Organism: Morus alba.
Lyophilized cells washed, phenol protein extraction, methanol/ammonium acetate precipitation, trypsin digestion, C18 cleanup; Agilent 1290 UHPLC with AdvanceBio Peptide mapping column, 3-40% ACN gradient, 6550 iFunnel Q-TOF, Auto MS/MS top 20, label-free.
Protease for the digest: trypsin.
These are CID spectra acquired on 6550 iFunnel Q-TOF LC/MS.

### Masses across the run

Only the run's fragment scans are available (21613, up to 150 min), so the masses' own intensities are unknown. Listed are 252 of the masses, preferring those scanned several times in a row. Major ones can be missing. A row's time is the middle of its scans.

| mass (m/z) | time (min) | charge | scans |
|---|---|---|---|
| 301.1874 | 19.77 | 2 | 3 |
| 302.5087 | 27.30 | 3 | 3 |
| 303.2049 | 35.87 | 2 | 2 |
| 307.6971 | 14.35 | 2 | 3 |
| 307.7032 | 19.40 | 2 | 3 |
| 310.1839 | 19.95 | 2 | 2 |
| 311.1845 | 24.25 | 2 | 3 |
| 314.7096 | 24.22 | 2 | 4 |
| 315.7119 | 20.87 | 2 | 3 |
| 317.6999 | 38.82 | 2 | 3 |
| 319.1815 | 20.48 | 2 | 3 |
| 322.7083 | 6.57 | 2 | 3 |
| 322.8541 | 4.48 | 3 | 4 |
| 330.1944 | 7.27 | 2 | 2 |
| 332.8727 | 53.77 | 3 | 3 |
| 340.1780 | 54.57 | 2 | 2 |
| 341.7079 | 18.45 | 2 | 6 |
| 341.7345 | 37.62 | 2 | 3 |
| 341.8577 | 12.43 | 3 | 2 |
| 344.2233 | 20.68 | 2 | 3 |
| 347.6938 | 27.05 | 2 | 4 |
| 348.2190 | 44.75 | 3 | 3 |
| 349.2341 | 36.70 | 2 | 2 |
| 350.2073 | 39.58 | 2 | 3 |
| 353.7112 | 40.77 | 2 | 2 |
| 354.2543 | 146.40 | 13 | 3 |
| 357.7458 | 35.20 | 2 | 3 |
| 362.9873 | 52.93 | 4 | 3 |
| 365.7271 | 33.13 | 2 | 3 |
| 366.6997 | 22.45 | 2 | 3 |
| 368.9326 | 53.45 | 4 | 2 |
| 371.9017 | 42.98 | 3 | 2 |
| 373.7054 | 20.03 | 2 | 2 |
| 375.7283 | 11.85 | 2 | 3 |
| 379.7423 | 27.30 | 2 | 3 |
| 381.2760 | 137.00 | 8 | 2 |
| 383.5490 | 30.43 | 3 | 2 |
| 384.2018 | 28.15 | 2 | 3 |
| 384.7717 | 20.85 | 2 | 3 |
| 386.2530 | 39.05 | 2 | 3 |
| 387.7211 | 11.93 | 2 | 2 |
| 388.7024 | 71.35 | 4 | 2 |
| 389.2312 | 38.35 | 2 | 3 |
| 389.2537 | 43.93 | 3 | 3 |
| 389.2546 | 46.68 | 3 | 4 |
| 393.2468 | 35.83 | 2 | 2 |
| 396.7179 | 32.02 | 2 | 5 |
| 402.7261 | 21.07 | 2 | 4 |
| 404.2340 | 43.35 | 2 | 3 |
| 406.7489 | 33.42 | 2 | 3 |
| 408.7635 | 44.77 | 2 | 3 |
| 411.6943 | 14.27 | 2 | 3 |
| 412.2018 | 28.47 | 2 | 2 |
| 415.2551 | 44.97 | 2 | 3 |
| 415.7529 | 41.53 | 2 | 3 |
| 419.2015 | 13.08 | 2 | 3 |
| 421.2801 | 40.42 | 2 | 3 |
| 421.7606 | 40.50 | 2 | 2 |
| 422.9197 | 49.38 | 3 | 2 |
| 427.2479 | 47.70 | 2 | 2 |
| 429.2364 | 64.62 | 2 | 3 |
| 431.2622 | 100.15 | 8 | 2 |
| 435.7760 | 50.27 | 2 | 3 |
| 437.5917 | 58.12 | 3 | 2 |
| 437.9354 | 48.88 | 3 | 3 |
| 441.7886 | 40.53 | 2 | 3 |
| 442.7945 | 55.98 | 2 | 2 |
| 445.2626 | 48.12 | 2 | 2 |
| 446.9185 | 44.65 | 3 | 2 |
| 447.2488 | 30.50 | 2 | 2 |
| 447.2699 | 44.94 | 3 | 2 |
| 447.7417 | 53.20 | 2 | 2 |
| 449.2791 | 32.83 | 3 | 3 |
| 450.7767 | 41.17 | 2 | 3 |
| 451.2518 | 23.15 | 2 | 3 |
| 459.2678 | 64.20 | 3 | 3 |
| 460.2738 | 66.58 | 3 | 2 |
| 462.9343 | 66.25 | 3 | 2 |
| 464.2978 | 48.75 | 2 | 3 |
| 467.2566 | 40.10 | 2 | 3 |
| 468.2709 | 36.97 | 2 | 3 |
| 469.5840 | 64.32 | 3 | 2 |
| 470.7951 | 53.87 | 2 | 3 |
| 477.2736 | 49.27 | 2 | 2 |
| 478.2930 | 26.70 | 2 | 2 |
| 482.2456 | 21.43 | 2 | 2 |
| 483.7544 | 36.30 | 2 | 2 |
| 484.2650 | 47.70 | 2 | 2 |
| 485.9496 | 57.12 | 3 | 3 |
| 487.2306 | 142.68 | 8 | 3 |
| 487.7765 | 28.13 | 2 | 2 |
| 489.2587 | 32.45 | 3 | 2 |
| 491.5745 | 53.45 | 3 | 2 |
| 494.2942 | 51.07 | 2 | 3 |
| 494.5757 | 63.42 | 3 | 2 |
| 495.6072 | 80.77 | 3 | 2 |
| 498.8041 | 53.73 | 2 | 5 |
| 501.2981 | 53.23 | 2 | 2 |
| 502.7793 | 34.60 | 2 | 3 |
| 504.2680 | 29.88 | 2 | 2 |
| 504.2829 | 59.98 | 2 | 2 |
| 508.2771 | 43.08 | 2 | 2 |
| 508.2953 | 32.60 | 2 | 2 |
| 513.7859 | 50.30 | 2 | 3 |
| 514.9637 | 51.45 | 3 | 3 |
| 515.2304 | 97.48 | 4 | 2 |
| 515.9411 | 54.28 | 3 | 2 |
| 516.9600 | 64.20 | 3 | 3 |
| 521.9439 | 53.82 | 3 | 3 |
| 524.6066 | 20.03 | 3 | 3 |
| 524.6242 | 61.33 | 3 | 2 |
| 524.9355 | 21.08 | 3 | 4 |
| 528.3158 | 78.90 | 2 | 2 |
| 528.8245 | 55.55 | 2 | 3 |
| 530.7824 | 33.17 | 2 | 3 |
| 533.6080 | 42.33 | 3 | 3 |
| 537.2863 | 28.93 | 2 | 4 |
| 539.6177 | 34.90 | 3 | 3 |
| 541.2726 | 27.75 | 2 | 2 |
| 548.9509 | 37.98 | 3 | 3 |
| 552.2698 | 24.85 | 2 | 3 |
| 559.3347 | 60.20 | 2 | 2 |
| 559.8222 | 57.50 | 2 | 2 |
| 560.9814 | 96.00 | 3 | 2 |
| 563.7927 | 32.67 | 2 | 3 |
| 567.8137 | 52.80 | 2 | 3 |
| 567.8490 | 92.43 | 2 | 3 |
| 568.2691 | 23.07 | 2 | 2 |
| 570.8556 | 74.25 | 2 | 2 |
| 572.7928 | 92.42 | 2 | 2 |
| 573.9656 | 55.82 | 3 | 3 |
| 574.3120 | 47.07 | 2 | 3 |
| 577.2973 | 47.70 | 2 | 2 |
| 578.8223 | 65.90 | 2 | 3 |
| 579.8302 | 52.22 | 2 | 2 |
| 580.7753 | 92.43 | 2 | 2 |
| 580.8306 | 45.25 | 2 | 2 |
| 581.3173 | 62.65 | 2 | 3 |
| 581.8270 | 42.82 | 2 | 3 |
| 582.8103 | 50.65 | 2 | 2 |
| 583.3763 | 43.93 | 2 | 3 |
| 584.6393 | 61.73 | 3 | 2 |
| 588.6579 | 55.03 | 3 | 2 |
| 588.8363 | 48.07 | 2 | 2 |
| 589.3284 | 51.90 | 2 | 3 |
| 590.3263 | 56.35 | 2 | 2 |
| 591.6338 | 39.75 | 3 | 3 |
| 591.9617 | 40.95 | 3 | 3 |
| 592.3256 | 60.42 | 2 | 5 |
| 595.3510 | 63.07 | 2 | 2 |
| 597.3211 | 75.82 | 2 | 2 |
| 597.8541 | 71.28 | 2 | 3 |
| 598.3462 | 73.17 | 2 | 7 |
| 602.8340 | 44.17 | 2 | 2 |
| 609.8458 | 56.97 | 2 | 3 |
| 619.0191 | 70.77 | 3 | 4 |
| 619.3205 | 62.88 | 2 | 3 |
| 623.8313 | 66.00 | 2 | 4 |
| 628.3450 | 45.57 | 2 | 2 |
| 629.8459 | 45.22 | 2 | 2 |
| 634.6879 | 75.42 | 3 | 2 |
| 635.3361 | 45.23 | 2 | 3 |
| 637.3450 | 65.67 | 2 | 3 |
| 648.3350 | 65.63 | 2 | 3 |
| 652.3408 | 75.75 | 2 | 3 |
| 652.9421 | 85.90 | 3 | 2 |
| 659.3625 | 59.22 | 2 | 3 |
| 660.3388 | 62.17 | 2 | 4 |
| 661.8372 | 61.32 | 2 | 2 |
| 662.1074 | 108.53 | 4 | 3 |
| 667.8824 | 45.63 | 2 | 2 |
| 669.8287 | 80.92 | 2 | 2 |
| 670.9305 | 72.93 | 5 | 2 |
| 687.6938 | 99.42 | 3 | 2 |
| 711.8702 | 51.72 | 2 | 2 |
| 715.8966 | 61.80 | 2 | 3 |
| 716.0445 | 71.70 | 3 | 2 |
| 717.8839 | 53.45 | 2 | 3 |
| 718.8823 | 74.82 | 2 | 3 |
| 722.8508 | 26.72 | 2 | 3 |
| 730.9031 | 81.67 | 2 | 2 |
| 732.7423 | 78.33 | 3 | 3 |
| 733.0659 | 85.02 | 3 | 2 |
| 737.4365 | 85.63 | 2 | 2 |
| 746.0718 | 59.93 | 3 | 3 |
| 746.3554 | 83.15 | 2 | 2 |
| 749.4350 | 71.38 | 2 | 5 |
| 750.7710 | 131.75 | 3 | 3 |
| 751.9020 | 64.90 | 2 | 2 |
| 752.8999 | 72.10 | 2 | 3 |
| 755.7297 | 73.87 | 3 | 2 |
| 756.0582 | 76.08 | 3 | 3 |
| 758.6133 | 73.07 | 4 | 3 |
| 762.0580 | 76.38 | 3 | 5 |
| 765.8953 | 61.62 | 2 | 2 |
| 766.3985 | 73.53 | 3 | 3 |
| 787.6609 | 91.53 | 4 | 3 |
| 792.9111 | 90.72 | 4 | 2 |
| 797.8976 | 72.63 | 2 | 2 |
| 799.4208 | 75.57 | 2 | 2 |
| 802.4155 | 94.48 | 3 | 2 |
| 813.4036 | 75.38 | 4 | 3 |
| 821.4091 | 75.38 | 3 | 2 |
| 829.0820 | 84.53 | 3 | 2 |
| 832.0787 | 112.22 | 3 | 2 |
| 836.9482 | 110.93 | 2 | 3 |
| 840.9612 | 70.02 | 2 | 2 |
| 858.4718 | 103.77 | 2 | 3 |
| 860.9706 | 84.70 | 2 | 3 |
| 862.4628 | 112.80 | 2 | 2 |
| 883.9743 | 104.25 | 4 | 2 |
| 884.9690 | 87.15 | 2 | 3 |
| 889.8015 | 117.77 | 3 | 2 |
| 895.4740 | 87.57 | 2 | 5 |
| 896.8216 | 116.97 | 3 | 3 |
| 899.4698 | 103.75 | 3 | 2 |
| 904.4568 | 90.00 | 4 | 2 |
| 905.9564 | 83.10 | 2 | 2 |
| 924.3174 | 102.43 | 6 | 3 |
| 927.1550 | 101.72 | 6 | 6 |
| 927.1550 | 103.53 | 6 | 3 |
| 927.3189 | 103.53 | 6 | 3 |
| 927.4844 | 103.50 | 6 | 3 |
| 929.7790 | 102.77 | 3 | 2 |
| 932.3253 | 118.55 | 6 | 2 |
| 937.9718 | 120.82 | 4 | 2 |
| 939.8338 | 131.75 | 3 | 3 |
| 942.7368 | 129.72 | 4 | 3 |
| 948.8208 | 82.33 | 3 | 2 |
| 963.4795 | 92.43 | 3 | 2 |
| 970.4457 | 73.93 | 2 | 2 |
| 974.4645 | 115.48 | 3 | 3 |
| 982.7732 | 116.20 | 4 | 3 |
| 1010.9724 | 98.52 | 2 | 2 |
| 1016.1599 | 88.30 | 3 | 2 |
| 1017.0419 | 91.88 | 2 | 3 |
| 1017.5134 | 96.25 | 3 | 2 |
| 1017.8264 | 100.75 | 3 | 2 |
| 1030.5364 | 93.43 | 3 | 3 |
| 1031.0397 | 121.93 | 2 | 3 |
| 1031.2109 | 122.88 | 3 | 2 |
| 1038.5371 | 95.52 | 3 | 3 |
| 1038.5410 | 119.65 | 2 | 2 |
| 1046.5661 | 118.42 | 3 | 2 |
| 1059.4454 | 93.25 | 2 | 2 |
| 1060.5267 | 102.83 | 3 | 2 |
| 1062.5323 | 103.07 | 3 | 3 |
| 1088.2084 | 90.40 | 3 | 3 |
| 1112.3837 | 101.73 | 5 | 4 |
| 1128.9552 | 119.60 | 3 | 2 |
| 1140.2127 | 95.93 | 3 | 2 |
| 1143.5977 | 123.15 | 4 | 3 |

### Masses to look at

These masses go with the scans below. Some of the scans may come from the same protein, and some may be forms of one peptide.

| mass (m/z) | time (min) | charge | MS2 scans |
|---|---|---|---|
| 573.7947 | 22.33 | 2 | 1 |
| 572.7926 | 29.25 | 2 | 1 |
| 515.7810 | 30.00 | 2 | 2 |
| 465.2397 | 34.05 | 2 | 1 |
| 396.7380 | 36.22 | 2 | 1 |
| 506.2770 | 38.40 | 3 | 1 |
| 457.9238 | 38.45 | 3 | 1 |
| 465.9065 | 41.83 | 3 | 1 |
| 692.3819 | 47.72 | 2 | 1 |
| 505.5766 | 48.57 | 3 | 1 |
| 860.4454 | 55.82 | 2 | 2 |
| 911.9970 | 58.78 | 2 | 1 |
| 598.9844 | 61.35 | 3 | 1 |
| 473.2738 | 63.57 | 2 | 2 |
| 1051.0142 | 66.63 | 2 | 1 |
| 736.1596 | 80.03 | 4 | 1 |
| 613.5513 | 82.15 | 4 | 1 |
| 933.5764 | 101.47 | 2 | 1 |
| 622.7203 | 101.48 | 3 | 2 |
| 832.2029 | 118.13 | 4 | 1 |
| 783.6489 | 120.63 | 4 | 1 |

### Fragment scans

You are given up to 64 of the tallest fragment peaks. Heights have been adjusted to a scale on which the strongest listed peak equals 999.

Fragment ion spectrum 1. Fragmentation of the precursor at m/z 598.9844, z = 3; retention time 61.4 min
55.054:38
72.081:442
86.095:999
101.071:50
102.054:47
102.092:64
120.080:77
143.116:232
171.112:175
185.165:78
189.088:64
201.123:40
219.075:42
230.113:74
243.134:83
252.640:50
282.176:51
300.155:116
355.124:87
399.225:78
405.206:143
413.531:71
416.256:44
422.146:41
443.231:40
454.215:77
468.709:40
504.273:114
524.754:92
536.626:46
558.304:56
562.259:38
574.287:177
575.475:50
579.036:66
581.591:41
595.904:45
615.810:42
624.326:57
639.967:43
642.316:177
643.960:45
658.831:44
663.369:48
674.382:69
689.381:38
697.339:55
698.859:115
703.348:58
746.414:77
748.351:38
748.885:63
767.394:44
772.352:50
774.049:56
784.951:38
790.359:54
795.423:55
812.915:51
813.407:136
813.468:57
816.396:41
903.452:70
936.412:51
Matched peaks: 72.081 [imm. V]; 86.095 [imm. L/I]; 101.071 [imm. Q]; 102.054 [imm. E]; 143.116 [a2+]; 171.112 [b2+]; 243.134 [IE internal]; 300.155 [b3+]; 399.225 [b4+]; 642.316 [y12++]; 698.859 [y13++]; 703.348 [y6+]; 812.915 [y15++]
Top hit: GIEVLGLACHVSNAQQR
Reliability: possible, 45%
Lower-ranked matches: none close
Protein: Dehydrogenase/reductase SDR family member 4 (L484_013612, W9QX41, Morus notabilis), if the peptide is right

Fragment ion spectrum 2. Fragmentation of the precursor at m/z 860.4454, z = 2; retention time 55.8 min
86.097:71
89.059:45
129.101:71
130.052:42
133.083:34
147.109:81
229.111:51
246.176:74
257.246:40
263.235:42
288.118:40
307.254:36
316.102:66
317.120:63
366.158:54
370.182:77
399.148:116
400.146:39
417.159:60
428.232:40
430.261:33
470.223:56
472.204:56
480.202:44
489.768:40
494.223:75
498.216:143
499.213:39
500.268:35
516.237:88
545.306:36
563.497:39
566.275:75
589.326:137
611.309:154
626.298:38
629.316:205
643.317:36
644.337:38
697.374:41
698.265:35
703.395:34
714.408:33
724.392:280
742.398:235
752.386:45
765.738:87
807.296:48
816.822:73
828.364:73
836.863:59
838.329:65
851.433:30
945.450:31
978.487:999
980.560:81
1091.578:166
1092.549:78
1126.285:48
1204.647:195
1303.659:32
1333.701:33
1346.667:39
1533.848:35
Matched peaks: 86.097 [imm. L/I]; 129.101 [y1-H2O+]; 288.118 [a3+]; 399.148 [b4-H2O+]; 417.159 [b4+]; 498.216 [b5-H2O+]; 516.237 [b5+]; 589.326 [y6+]; 611.309 [b6-H2O+]; 629.316 [b6+]; 714.408 [a7+]; 724.392 [b7-H2O+]; 742.398 [b7+]; 752.386 [y7+]; 851.433 [precursor-H2O++]; 978.487 [y9+]; 1091.578 [y10+]; 1204.647 [y11+]; 1346.667 [b13+]
Top hit: EGETVLLPEYGGTQVK
Reliability: probable, 90%
Lower-ranked matches: none close
Protein: Protein groES (L484_010016, W9QG08, Morus notabilis)

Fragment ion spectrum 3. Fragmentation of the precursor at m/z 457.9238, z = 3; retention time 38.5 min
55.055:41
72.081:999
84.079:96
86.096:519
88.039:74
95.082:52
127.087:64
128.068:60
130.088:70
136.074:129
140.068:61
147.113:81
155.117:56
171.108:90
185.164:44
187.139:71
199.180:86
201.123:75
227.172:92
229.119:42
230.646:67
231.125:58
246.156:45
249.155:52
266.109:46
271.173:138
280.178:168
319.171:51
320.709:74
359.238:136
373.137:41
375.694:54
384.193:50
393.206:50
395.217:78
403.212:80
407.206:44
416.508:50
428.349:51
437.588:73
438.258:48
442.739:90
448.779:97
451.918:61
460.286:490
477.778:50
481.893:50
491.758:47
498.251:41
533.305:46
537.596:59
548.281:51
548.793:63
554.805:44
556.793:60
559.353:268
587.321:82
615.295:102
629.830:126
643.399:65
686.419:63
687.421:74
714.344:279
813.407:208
Matched peaks: 72.081 [imm. V]; 86.096 [imm. L/I]; 201.123 [VT internal]; 229.119 [EV internal]; 230.646 [y4++]; 246.156 [y2+]; 271.173 [y5-H2O++]; 280.178 [y5++]; 320.709 [y6-H2O++]; 359.238 [y3+]; 407.206 [b8++]; 442.739 [y9-NH3++]; 451.918 [precursor-H2O+++]; 460.286 [y4+]; 554.805 [b11-H2O++]; 559.353 [y5+]; 714.344 [b7+]; 813.407 [b8+]
Top hit: AVK[Carbamyl]EGGEVVTIAR
Reliability: unlikely, 25%
Lower-ranked matches: [Carbamyl]-AVKEGGEVVTIAR, unlikely, 5%
Same sequence; the site is what is uncertain.
Protein: Quinone oxidoreductase-like protein (L484_020498, W9SPT9, Morus notabilis), if the peptide is right

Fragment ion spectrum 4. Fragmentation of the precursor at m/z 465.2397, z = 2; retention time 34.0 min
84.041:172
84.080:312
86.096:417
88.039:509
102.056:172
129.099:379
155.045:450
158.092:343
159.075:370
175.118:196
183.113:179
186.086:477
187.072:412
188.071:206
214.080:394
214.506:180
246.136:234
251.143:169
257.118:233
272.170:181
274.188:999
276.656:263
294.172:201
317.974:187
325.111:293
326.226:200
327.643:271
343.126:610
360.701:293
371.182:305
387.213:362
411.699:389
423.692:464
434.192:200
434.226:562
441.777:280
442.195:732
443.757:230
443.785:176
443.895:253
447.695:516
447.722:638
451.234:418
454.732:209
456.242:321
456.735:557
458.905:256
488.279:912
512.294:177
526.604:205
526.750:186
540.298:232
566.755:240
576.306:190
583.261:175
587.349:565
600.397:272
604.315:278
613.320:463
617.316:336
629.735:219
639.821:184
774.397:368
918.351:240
Matched peaks: 88.039 [imm. D]; 102.056 [imm. E]; 158.092 [y1-NH3+]; 175.118 [y1+]; 186.086 [a3+]; 214.080 [b3+]; 274.188 [y2+]; 325.111 [b4-H2O+]; 343.126 [b4+]; 387.213 [y7++]; 442.195 [b5+]; 488.279 [y4+]; 587.349 [y5+]
Top hit: [Formyl]-GAGEVVDVR
Reliability: probable, 90%
Lower-ranked matches: none close
Protein: RRM domain-containing protein (L484_018090, W9R5T2, Morus notabilis)

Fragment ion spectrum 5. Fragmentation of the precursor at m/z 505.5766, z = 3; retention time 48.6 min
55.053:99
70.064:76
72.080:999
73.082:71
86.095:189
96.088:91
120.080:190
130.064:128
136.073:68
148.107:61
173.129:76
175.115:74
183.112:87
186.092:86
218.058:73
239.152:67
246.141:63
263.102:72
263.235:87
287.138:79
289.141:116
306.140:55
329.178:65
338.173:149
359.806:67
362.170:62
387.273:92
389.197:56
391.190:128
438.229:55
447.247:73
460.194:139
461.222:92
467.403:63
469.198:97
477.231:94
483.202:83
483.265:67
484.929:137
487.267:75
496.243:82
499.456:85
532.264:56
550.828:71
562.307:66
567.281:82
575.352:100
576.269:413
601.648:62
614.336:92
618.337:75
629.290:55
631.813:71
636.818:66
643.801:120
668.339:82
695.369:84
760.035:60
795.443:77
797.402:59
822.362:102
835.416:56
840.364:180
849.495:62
Matched peaks: 72.080 [imm. V]; 73.082 [imm. V isotope]; 120.080 [imm. F]; 136.073 [imm. Y]; 175.115 [y1+]; 263.102 [b2+]; 287.138 [y2-NH3+]; 338.173 [y6++]; 362.170 [b3+]; 391.190 [y3+]; 477.231 [DVVY internal]; 576.269 [y5+]; 822.362 [b7-H2O+]; 840.364 [b7+]
Top hit: FDVVYDTVGQSER
Reliability: probable, 90%
Lower-ranked matches: none close
Protein: Quinone oxidoreductase-like protein (L484_020498, W9SPT9, Morus notabilis)

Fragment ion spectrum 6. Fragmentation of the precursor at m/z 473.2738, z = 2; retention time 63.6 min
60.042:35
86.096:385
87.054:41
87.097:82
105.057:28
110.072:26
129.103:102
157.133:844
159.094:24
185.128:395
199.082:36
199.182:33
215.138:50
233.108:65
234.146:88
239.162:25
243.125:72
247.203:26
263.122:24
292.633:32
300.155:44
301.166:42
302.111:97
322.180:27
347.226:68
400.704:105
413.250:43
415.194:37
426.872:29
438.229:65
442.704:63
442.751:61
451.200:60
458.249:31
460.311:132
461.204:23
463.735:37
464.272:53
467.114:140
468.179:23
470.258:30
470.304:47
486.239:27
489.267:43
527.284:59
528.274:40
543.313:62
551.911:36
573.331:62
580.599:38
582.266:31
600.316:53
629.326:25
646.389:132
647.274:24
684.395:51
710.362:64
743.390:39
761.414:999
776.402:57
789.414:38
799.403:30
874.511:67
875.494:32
Matched peaks: 86.096 [imm. L/I]; 129.103 [y1-H2O+]; 157.133 [a2+]; 159.094 [imm. W]; 185.128 [b2+]; 234.146 [y2+]; 300.155 [b3+]; 302.111 [N[Deamidated]W internal]; 347.226 [y3+]; 460.311 [y4+]; 464.272 [precursor-H2O++]; 486.239 [b4+]; 646.389 [y5+]; 761.414 [y6+]; 874.511 [y7+]
Top hit: ALN[Deamidated]WLISK
Reliability: confident, 99%
Lower-ranked matches: none close
Protein: Apoptosis-inducing factor-A-like protein (L484_012596, W9QTD4, Morus notabilis)

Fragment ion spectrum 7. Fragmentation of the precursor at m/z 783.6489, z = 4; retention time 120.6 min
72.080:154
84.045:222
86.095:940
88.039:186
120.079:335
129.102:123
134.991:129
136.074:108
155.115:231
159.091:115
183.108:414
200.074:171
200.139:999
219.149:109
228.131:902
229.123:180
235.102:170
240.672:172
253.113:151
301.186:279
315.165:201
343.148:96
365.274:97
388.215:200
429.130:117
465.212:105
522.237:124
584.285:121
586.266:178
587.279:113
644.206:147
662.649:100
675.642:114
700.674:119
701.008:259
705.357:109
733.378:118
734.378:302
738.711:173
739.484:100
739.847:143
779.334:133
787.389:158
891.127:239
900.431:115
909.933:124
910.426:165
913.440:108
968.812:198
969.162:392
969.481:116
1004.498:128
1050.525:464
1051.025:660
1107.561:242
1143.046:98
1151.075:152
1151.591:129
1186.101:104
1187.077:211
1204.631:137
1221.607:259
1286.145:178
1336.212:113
Matched peaks: 72.080 [imm. V]; 84.045 [imm. E-H2O]; 86.095 [imm. L/I]; 120.079 [imm. F]; 129.102 [y1-H2O+]; 136.074 [imm. Y]; 200.139 [a2+]; 228.131 [b2+]; 301.186 [y3+]; 315.165 [b3+]; 388.215 [y4+]; 734.378 [y7+]; 909.933 [y17++]; 910.426 [y17++ isotope]; 1050.525 [y20++]; 1051.025 [y20++ isotope]; 1186.101 [y23++]; 1221.607 [y24++]; 1286.145 [y25++]
Top hit: NLSFVEAASLPLALETAYGGLELAQFSPGK plus a calcium ion in place of two protons (+37.947 Da), site not determined
Reliability: possible, 40%
Lower-ranked matches: none close
Protein: Quinone oxidoreductase-like protein (L484_020498, W9SPT9, Morus notabilis), if the peptide is right

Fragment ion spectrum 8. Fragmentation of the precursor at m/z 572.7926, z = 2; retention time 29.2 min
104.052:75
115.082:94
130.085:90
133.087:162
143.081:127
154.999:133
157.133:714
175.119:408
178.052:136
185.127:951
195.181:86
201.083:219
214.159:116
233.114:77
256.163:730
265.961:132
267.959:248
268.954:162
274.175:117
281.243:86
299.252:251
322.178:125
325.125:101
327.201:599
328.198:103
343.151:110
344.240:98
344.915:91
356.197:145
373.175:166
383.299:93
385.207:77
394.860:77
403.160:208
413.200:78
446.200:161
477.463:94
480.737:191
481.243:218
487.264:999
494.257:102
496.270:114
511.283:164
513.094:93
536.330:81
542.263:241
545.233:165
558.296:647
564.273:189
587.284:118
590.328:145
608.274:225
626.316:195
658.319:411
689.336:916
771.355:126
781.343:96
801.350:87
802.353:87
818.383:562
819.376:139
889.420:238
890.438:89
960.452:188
Matched peaks: 104.052 [imm. M]; 143.081 [AA internal]; 157.133 [a2+]; 175.119 [y1+]; 185.127 [b2+]; 256.163 [b3+]; 327.201 [b4+]; 385.207 [LAAE internal]; 403.160 [AAEM internal]; 480.737 [y9++]; 481.243 [y9++ isotope]; 487.264 [y4+]; 558.296 [y5+]; 564.273 [precursor-NH3++]; 587.284 [b6+]; 658.319 [b7+]; 689.336 [y6+]; 801.350 [y7-NH3+]; 802.353 [y7-NH3+ isotope]; 818.383 [y7+]; 889.420 [y8+]; 960.452 [y9+]
Top hit: ALAAEMAPNTR
Reliability: confident, 99%
Lower-ranked matches: none close
Protein: Dehydrogenase/reductase SDR family member 4 (L484_013612, W9QX41, Morus notabilis)

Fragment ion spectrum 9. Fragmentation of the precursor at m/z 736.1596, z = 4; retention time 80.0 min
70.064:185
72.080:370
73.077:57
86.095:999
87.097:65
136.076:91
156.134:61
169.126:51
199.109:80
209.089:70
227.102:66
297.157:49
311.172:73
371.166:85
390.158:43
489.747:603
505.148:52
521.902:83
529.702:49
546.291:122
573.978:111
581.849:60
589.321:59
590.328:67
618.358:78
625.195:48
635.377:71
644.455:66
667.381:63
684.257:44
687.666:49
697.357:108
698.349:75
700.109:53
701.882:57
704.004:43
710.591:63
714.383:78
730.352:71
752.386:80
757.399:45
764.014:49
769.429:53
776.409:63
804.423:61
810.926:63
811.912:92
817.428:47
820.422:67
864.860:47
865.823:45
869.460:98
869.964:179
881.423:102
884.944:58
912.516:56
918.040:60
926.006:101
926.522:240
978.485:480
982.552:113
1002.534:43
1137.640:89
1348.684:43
Against scan 2, the neutral mass is about 1221.73 Da heavier. The peaks in common include that scan's y6+, y7+ and y9+.
Matched peaks: 70.064 [imm. P]; 72.080 [imm. V]; 86.095 [imm. L/I]; 136.076 [imm. Y]; 227.102 [b2-NH3+]; 489.747 [y9++]; 546.291 [y10++]; 589.321 [y6+]; 667.381 [b13-H2O++]; 697.357 [b7-NH3+]; 714.383 [b7+]; 752.386 [y7+]; 769.429 [b15++]; 810.926 [b16-H2O++]; 869.460 [b17++]; 869.964 [b17++ isotope]; 881.423 [y8+]; 926.006 [b18++]; 978.485 [y9+]; 982.552 [b19++]; 1348.684 [b26++]
Top hit: DKSGNVLPVALKEGETVLLPEYGGTQVK
Reliability: probable, 90%
Lower-ranked matches: none close
Protein: Protein groES (L484_010016, W9QG08, Morus notabilis)

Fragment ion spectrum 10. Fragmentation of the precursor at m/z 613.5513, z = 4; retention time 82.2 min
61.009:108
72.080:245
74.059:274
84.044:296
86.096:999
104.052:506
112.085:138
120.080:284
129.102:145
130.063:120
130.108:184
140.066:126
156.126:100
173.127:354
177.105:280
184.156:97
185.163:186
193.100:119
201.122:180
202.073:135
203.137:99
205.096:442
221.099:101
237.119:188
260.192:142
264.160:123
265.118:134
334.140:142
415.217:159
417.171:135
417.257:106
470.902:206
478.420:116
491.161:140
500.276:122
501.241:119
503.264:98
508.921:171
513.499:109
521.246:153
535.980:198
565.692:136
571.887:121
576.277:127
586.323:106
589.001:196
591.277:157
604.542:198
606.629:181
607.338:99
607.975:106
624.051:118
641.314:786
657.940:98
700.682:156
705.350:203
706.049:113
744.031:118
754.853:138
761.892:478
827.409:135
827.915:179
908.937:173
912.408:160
Matched peaks: 72.080 [imm. V]; 74.059 [y1++]; 84.044 [imm. E-H2O]; 86.096 [imm. L/I]; 104.052 [imm. M]; 120.080 [imm. F]; 129.102 [y1-H2O+]; 173.127 [TV-CO internal]; 177.105 [a2+]; 201.122 [TV internal]; 205.096 [b2+]; 265.118 [TY internal]; 334.140 [b3+]; 417.171 [b4-H2O+]; 641.314 [y12++]; 705.350 [y13++]; 761.892 [y14++]; 827.409 [y15++]; 827.915 [y15++ isotope]; 908.937 [y16++]
Top hit: GFETVTYMLQGAITHQDFAGHK
Reliability: probable, 90%
Lower-ranked matches: none close
Protein: Pirin-like protein (L484_021745, W9RWF5, Morus notabilis)

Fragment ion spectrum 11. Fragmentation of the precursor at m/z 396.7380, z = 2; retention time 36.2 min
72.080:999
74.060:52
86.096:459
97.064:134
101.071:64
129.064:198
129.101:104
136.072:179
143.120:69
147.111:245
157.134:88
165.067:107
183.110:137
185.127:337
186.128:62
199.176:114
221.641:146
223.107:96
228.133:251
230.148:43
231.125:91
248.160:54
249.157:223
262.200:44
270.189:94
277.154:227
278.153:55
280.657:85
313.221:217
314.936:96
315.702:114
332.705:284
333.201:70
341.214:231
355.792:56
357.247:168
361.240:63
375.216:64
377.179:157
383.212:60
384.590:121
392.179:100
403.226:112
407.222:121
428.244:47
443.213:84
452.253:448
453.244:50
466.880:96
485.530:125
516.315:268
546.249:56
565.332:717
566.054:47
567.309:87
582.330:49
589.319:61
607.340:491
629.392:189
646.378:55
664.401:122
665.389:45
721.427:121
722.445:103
Matched peaks: 72.080 [imm. V]; 74.060 [imm. T]; 86.096 [imm. L/I]; 101.071 [a2+]; 129.064 [b2+]; 129.101 [y1-H2O+]; 147.111 [y1+]; 228.133 [b3+]; 230.148 [y2-H2O+]; 248.160 [y2+]; 313.221 [a4+]; 332.705 [y6++]; 341.214 [b4+]; 452.253 [y4+]; 565.332 [y5+]; 664.401 [y6+]; 721.427 [y7+]
Top hit: AGVIGFTK
Reliability: probable, 90%
Lower-ranked matches: none close
Protein: 3-oxoacyl-[acyl-carrier-protein] reductase (L484_006908, W9RYU2, Morus notabilis)

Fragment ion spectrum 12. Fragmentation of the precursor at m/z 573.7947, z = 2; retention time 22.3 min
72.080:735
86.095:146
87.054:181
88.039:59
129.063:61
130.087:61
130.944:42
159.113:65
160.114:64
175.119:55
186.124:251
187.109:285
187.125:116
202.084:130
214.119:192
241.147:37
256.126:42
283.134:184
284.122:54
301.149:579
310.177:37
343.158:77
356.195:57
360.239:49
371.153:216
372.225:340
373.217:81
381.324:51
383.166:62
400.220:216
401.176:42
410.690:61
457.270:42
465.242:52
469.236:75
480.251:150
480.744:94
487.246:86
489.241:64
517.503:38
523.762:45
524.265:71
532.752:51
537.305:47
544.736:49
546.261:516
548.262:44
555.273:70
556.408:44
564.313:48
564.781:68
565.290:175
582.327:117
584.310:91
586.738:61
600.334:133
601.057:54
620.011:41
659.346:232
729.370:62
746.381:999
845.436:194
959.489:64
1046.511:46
Matched peaks: 72.080 [imm. V]; 86.095 [imm. L/I]; 87.054 [imm. N]; 159.113 [a2+]; 175.119 [y1+]; 186.124 [NV-CO internal]; 187.109 [b2+]; 202.084 [SN internal]; 214.119 [NV internal]; 284.122 [b3-NH3+]; 301.149 [b3+]; 356.195 [LGAN internal]; 372.225 [a4+]; 400.220 [b4+]; 401.176 [y3-NH3+]; 469.236 [b5-H2O+]; 480.251 [y9++]; 487.246 [b5+]; 489.241 [y4+]; 523.762 [y10++]; 524.265 [y10++ isotope]; 546.261 [y5+]; 564.781 [precursor-NH3++]; 582.327 [b6-H2O+]; 600.334 [b6+]; 659.346 [y6+]; 746.381 [y7+]; 845.436 [y8+]; 959.489 [y9+]; 1046.511 [y10+]
Top hit: VSNVSLGANER at M+1
Reliability: probable, 90%
Lower-ranked matches: none close
Protein: Protein vip1 (L484_017758, W9RDT5, Morus notabilis)

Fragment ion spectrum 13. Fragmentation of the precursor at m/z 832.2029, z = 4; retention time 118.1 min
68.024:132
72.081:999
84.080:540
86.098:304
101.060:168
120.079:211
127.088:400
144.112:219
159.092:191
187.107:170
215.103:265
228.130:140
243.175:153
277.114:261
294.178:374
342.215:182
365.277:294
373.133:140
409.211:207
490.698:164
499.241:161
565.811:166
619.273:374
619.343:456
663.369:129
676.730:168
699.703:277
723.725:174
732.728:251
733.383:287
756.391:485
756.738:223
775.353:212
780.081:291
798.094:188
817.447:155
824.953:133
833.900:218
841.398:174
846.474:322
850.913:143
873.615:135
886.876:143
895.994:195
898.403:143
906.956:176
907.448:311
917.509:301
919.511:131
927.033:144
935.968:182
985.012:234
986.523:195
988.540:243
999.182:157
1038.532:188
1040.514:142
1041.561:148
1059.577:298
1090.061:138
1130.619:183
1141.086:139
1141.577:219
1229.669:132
Matched peaks: 72.081 [imm. V]; 84.080 [imm. K-NH3]; 86.098 [imm. L/I]; 120.079 [imm. F]; 277.114 [b2+]; 294.178 [y2+]; 342.215 [K[Carbamyl]VA internal]; 373.133 [EEN internal]; 409.211 [y3+]; 565.811 [y11++]; 619.273 [b5+]; 619.343 [y5+]; 699.703 [b18+++]; 732.728 [b19+++]; 733.383 [y6+]; 756.391 [b20+++]; 775.353 [b7+]; 780.081 [b21+++]; 841.398 [b15-H2O++]; 846.474 [y7+]; 906.956 [b16++]; 917.509 [y8+]; 988.540 [y9+]; 1040.514 [b18-NH3++]; 1041.561 [y10-H2O+]; 1059.577 [y10+]; 1090.061 [b19-NH3++]; 1130.619 [y11+]; 1229.669 [y12+]
Top hit: FEENVGVPDLKEDQVLIK[Carbamyl]VAAAALNPIDFK
Reliability: unlikely, 30%
Lower-ranked matches: FEENVGVPDLK[Carbamyl]EDQVLIKVAAAALNPIDFK, unlikely, 5%
Same sequence; the site is what is uncertain.
Protein: Quinone oxidoreductase-like protein (L484_020498, W9SPT9, Morus notabilis), if the peptide is right

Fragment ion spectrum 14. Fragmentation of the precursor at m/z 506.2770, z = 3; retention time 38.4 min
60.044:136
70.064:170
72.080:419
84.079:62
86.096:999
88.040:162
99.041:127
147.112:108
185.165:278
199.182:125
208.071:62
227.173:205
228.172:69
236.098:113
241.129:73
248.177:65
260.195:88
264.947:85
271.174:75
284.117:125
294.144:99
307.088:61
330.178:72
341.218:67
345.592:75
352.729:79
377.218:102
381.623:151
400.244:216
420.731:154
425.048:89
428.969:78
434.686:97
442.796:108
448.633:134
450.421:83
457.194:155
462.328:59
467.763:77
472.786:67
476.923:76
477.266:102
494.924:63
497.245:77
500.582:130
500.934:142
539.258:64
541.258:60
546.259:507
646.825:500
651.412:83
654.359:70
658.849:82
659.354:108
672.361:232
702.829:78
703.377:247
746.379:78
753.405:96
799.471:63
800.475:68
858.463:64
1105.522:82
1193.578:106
Matched peaks: -
Top hit: unassigned

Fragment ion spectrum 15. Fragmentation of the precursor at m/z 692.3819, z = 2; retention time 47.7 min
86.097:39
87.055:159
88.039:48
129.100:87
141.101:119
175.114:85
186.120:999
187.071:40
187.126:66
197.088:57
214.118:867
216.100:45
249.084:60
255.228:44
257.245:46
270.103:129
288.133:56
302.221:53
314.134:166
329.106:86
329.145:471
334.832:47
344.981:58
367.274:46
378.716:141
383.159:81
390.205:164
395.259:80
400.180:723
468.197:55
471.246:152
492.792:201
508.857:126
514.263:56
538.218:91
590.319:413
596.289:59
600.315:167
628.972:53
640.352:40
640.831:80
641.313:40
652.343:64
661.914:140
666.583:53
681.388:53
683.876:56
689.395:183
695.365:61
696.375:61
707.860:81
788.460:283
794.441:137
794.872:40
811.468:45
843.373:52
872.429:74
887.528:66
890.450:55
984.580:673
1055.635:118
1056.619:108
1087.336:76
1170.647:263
Matched peaks: 87.055 [a1+]; 88.039 [imm. D]; 186.120 [a2+]; 187.071 [DA internal]; 187.126 [a2+ isotope]; 214.118 [b2+]; 329.145 [b3+]; 383.159 [b4-NH3+]; 390.205 [y4+]; 400.180 [b4+]; 492.792 [y10++]; 590.319 [y6+]; 683.876 [precursor-NH3++]; 689.395 [y7+]; 695.365 [b7+]; 788.460 [y8+]; 794.441 [b8+]; 887.528 [y9+]; 984.580 [y10+]; 1055.635 [y11+]; 1170.647 [y12+]
Top hit: NVDAPVVVVTGASR
Reliability: confident, 99%
Lower-ranked matches: none close
Protein: 3-oxoacyl-[acyl-carrier-protein] reductase (L484_006908, W9RYU2, Morus notabilis)

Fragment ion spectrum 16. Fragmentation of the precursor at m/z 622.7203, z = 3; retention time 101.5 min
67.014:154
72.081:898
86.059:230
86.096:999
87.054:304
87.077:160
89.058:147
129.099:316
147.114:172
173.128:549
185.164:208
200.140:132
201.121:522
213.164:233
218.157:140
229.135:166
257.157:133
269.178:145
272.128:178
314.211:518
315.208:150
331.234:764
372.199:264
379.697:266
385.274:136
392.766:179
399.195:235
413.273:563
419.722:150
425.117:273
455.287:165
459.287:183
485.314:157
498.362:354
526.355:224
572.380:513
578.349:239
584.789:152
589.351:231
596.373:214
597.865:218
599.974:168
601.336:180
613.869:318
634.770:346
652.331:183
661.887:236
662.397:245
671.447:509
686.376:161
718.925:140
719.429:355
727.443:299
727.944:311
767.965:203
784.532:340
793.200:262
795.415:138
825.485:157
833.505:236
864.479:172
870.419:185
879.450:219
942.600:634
Matched peaks: 72.081 [imm. V]; 86.096 [imm. L/I]; 147.114 [y1+]; 173.128 [a2+]; 200.140 [y2-H2O+]; 201.121 [b2+]; 314.211 [b3+]; 331.234 [y3+]; 392.766 [y7++]; 413.273 [b4+]; 459.287 [y4+]; 498.362 [a5+]; 526.355 [b5+]; 572.380 [y5+]; 578.349 [y12++]; 613.869 [y13++]; 661.887 [y15-H2O++]; 662.397 [y15-NH3++]; 671.447 [y6+]; 718.925 [y16-NH3++]; 727.443 [y16++]; 727.944 [y16++ isotope]; 767.965 [y17-H2O++]; 784.532 [y7+]; 825.485 [b10+]; 833.505 [y18++]; 942.600 [y9+]
Top hit: SILVLGGAGGVGTLVIQLAK
Reliability: confident, 99%
Lower-ranked matches: none close
Protein: Quinone oxidoreductase-like protein (L484_020498, W9SPT9, Morus notabilis)

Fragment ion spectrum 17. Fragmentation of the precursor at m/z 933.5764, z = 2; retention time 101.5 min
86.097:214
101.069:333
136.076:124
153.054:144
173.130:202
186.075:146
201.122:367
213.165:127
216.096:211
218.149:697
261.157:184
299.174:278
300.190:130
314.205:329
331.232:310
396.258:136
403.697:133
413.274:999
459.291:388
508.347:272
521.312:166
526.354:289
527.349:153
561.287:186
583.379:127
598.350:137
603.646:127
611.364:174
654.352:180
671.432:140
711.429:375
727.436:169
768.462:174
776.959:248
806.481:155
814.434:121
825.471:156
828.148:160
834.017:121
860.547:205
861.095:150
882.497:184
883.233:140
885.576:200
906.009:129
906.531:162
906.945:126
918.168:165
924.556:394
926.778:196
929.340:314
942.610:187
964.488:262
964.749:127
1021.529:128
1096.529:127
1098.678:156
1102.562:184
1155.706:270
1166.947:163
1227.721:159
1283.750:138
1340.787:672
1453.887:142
Same neutral mass as scan 16, in a different charge state and at about the same time. The peaks in common include that scan's b4+, b5+, b10+, y3+, y4+, y6+, y9+ and y16++.
Matched peaks: 86.097 [imm. L/I]; 101.069 [imm. Q]; 173.130 [a2+]; 201.122 [b2+]; 218.149 [y2+]; 314.205 [b3+]; 331.232 [y3+]; 413.274 [b4+]; 459.291 [y4+]; 508.347 [b5-H2O+]; 526.354 [b5+]; 583.379 [b6+]; 671.432 [y6+]; 711.429 [b8+]; 727.436 [y16++]; 768.462 [b9+]; 776.959 [y17++]; 825.471 [b10+]; 885.576 [y8+]; 906.531 [b11-H2O+]; 924.556 [b11+]; 942.610 [y9+]; 1098.678 [y11+]; 1155.706 [y12+]; 1283.750 [y14+]; 1340.787 [y15+]; 1453.887 [y16+]
Top hit: SILVLGGAGGVGTLVIQLAK
Reliability: confident, 99%
Lower-ranked matches: none close
Protein: Quinone oxidoreductase-like protein (L484_020498, W9SPT9, Morus notabilis)

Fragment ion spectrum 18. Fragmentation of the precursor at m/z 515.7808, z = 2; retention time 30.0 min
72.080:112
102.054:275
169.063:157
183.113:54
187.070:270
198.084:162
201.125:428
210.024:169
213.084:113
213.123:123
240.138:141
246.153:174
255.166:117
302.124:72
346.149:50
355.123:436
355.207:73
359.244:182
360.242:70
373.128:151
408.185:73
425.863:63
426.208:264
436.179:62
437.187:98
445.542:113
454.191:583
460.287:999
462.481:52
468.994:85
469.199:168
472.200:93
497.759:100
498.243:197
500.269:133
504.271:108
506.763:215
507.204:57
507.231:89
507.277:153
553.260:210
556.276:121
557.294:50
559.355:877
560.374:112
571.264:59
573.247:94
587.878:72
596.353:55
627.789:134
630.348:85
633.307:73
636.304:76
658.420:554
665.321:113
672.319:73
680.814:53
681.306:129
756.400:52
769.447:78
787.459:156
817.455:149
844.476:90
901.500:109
Matched peaks: 72.080 [imm. V]; 102.054 [a1+]; 169.063 [b2-H2O+]; 187.070 [b2+]; 246.153 [y2+]; 355.123 [b4-H2O+]; 359.244 [y3+]; 373.128 [b4+]; 454.191 [b5-H2O+]; 460.287 [y4+]; 472.200 [b5+]; 506.763 [precursor-H2O++]; 553.260 [b6-H2O+]; 559.355 [y5+]; 571.264 [b6+]; 658.420 [y6+]; 672.319 [b7+]; 769.447 [y7-H2O+]; 787.459 [y7+]; 844.476 [y8+]; 901.500 [y9+]
Top hit: EGGEVVTIAR
Reliability: confident, 99%
Lower-ranked matches: none close
Protein: Quinone oxidoreductase-like protein (L484_020498, W9SPT9, Morus notabilis)

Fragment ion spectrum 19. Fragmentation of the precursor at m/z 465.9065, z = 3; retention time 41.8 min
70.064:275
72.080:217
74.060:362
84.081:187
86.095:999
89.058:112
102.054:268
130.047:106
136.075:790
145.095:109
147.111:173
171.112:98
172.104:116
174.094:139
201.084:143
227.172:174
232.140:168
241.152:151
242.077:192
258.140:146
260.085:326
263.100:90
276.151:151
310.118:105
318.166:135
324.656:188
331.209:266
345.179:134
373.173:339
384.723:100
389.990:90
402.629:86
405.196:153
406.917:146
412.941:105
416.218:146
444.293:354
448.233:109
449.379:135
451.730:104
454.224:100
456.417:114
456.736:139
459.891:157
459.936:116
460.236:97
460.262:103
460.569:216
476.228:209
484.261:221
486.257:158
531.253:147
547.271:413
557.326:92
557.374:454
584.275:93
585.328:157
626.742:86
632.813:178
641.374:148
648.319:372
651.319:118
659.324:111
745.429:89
Matched peaks: 74.060 [y1++]; 84.081 [imm. K-NH3]; 86.095 [imm. L/I]; 102.054 [imm. E]; 136.075 [imm. Y]; 147.111 [y1+]; 171.112 [b2+]; 258.140 [y2-H2O+]; 276.151 [y2+]; 373.173 [TAAE internal]; 405.196 [y3+]; 460.236 [precursor-NH3+++]; 476.228 [y4+]; 547.271 [y5+]; 557.326 [a6+]; 585.328 [b6+]; 632.813 [y12-H2O++]; 648.319 [y6+]
Top hit: IGTLAEYTAAEEK
Reliability: confident, 99%
Lower-ranked matches: none close
Protein: Quinone oxidoreductase-like protein (L484_020498, W9SPT9, Morus notabilis)

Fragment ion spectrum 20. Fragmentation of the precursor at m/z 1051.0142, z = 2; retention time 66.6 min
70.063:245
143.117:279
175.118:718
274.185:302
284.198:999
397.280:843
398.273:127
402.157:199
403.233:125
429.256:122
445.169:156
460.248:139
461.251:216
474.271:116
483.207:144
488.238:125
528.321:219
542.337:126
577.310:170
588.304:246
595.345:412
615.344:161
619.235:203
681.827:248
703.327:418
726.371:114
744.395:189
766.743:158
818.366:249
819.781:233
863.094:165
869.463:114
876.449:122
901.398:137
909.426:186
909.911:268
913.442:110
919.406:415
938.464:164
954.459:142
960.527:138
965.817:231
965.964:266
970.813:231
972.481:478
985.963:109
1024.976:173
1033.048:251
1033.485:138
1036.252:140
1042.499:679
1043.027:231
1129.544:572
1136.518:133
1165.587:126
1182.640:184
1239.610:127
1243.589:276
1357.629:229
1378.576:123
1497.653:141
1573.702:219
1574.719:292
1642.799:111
Matched peaks: 70.063 [imm. P]; 143.117 [a2+]; 175.118 [y1+]; 274.185 [y2+]; 284.198 [b3+]; 397.280 [b4+]; 403.233 [y3+]; 445.169 [SENN internal]; 460.248 [y4+]; 528.321 [b5+]; 588.304 [y5+]; 615.344 [b6+]; 703.327 [y6+]; 744.395 [b7+]; 818.366 [y7+]; 901.398 [y8-H2O+]; 909.426 [y16++]; 919.406 [y8+]; 954.459 [b9-H2O+]; 965.964 [y17++]; 972.481 [b9+]; 1042.499 [precursor-NH3++]; 1129.544 [y10+]; 1165.587 [b11-NH3+]; 1182.640 [b11+]; 1243.589 [y11+]; 1357.629 [y12+]; 1573.702 [y14+]
Top hit: AVLLMSENNPLTDDQGEVR
Reliability: confident, 99%
Lower-ranked matches: none close
Protein: Peroxidase (L484_024421, W9SLL6, Morus notabilis)

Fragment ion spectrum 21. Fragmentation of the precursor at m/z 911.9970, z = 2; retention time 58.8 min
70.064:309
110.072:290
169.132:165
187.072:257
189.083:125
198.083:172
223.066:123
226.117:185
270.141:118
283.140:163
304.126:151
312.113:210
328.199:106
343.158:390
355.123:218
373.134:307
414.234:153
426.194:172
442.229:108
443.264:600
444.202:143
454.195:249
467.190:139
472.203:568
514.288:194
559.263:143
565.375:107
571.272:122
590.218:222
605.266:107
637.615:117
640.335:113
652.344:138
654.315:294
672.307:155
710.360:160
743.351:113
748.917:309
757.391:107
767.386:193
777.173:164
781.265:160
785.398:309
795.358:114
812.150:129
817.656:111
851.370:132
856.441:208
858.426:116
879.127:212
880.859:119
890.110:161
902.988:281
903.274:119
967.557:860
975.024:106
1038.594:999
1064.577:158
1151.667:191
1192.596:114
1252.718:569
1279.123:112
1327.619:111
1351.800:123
Matched peaks: 70.064 [imm. P]; 187.072 [b2+]; 226.117 [PQ internal]; 328.199 [y3-H2O+]; 343.158 [GGEV internal]; 355.123 [b4-H2O+]; 373.134 [b4+]; 443.264 [y4+]; 454.195 [b5-H2O+]; 472.203 [b5+]; 571.272 [b6+]; 654.315 [b7-H2O+]; 672.307 [b7+]; 767.386 [b8-H2O+]; 785.398 [b8+]; 856.441 [b9+]; 902.988 [precursor-H2O++]; 967.557 [y10+]; 1038.594 [y11+]; 1151.667 [y12+]; 1252.718 [y13+]; 1351.800 [y14+]
Top hit: EGGEVVTIAPVASVAPQAK
Reliability: probable, 90%
Lower-ranked matches: none close
Protein: a variant or close relative of Quinone oxidoreductase-like protein (L484_020498, W9SPT9, Morus notabilis)

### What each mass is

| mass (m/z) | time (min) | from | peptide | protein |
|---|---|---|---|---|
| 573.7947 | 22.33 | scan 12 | VSNVSLGANER at M+1 | Protein vip1 (W9RDT5) |
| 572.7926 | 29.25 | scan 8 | ALAAEMAPNTR | Dehydrogenase/reductase SDR family member 4 (W9QX41) |
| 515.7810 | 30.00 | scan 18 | EGGEVVTIAR | Quinone oxidoreductase-like protein (W9SPT9) |
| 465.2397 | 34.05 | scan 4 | [Formyl]-GAGEVVDVR | RRM domain-containing protein (W9R5T2) |
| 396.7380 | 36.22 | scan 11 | AGVIGFTK | 3-oxoacyl-[acyl-carrier-protein] reductase (W9RYU2) |
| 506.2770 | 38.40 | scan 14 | unknown | - |
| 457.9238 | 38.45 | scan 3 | AVK[Carbamyl]EGGEVVTIAR (only a guess) | Quinone oxidoreductase-like protein (W9SPT9), if the peptide is right |
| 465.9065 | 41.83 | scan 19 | IGTLAEYTAAEEK | Quinone oxidoreductase-like protein (W9SPT9) |
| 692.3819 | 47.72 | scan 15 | NVDAPVVVVTGASR | 3-oxoacyl-[acyl-carrier-protein] reductase (W9RYU2) |
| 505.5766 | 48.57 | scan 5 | FDVVYDTVGQSER | Quinone oxidoreductase-like protein (W9SPT9) |
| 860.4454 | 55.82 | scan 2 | EGETVLLPEYGGTQVK | Protein groES (W9QG08) |
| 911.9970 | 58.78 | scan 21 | EGGEVVTIAPVASVAPQAK | a variant or close relative of Quinone oxidoreductase-like protein (W9SPT9) |
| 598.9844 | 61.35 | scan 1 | GIEVLGLACHVSNAQQR (only a guess) | Dehydrogenase/reductase SDR family member 4 (W9QX41), if the peptide is right |
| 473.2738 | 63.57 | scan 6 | ALN[Deamidated]WLISK | Apoptosis-inducing factor-A-like protein (W9QTD4) |
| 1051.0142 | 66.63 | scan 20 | AVLLMSENNPLTDDQGEVR | Peroxidase (W9SLL6) |
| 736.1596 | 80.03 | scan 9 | DKSGNVLPVALKEGETVLLPEYGGTQVK | Protein groES (W9QG08) |
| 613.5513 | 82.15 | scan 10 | GFETVTYMLQGAITHQDFAGHK | Pirin-like protein (W9RWF5) |
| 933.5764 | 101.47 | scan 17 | SILVLGGAGGVGTLVIQLAK | Quinone oxidoreductase-like protein (W9SPT9) |
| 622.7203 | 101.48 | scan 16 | SILVLGGAGGVGTLVIQLAK | Quinone oxidoreductase-like protein (W9SPT9) |
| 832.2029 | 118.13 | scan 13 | FEENVGVPDLKEDQVLIK[Carbamyl]VAAAALNPIDFK (only a guess) | Quinone oxidoreductase-like protein (W9SPT9), if the peptide is right |
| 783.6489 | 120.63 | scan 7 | NLSFVEAASLPLALETAYGGLELAQFSPGK + a calcium ion in place of two protons (+37.947 Da) (site open) (only a guess) | Quinone oxidoreductase-like protein (W9SPT9), if the peptide is right |

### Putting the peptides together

- Scans 2 and 9: 2 peptides of Protein groES (L484_010016, W9QG08, Morus notabilis). These scans cover residues 51-78 of its 98 residues.
- Scans 5, 16, 17, 18, 19 and 21: 5 peptides of Quinone oxidoreductase-like protein (L484_020498, W9SPT9, Morus notabilis) or of its close relatives. Scans 3, 7 and 13 may belong here too.
- Scans 11 and 15: 2 peptides of 3-oxoacyl-[acyl-carrier-protein] reductase (L484_006908, W9RYU2, Morus notabilis). These scans cover residues 74-87 and 232-239 of its 320 residues.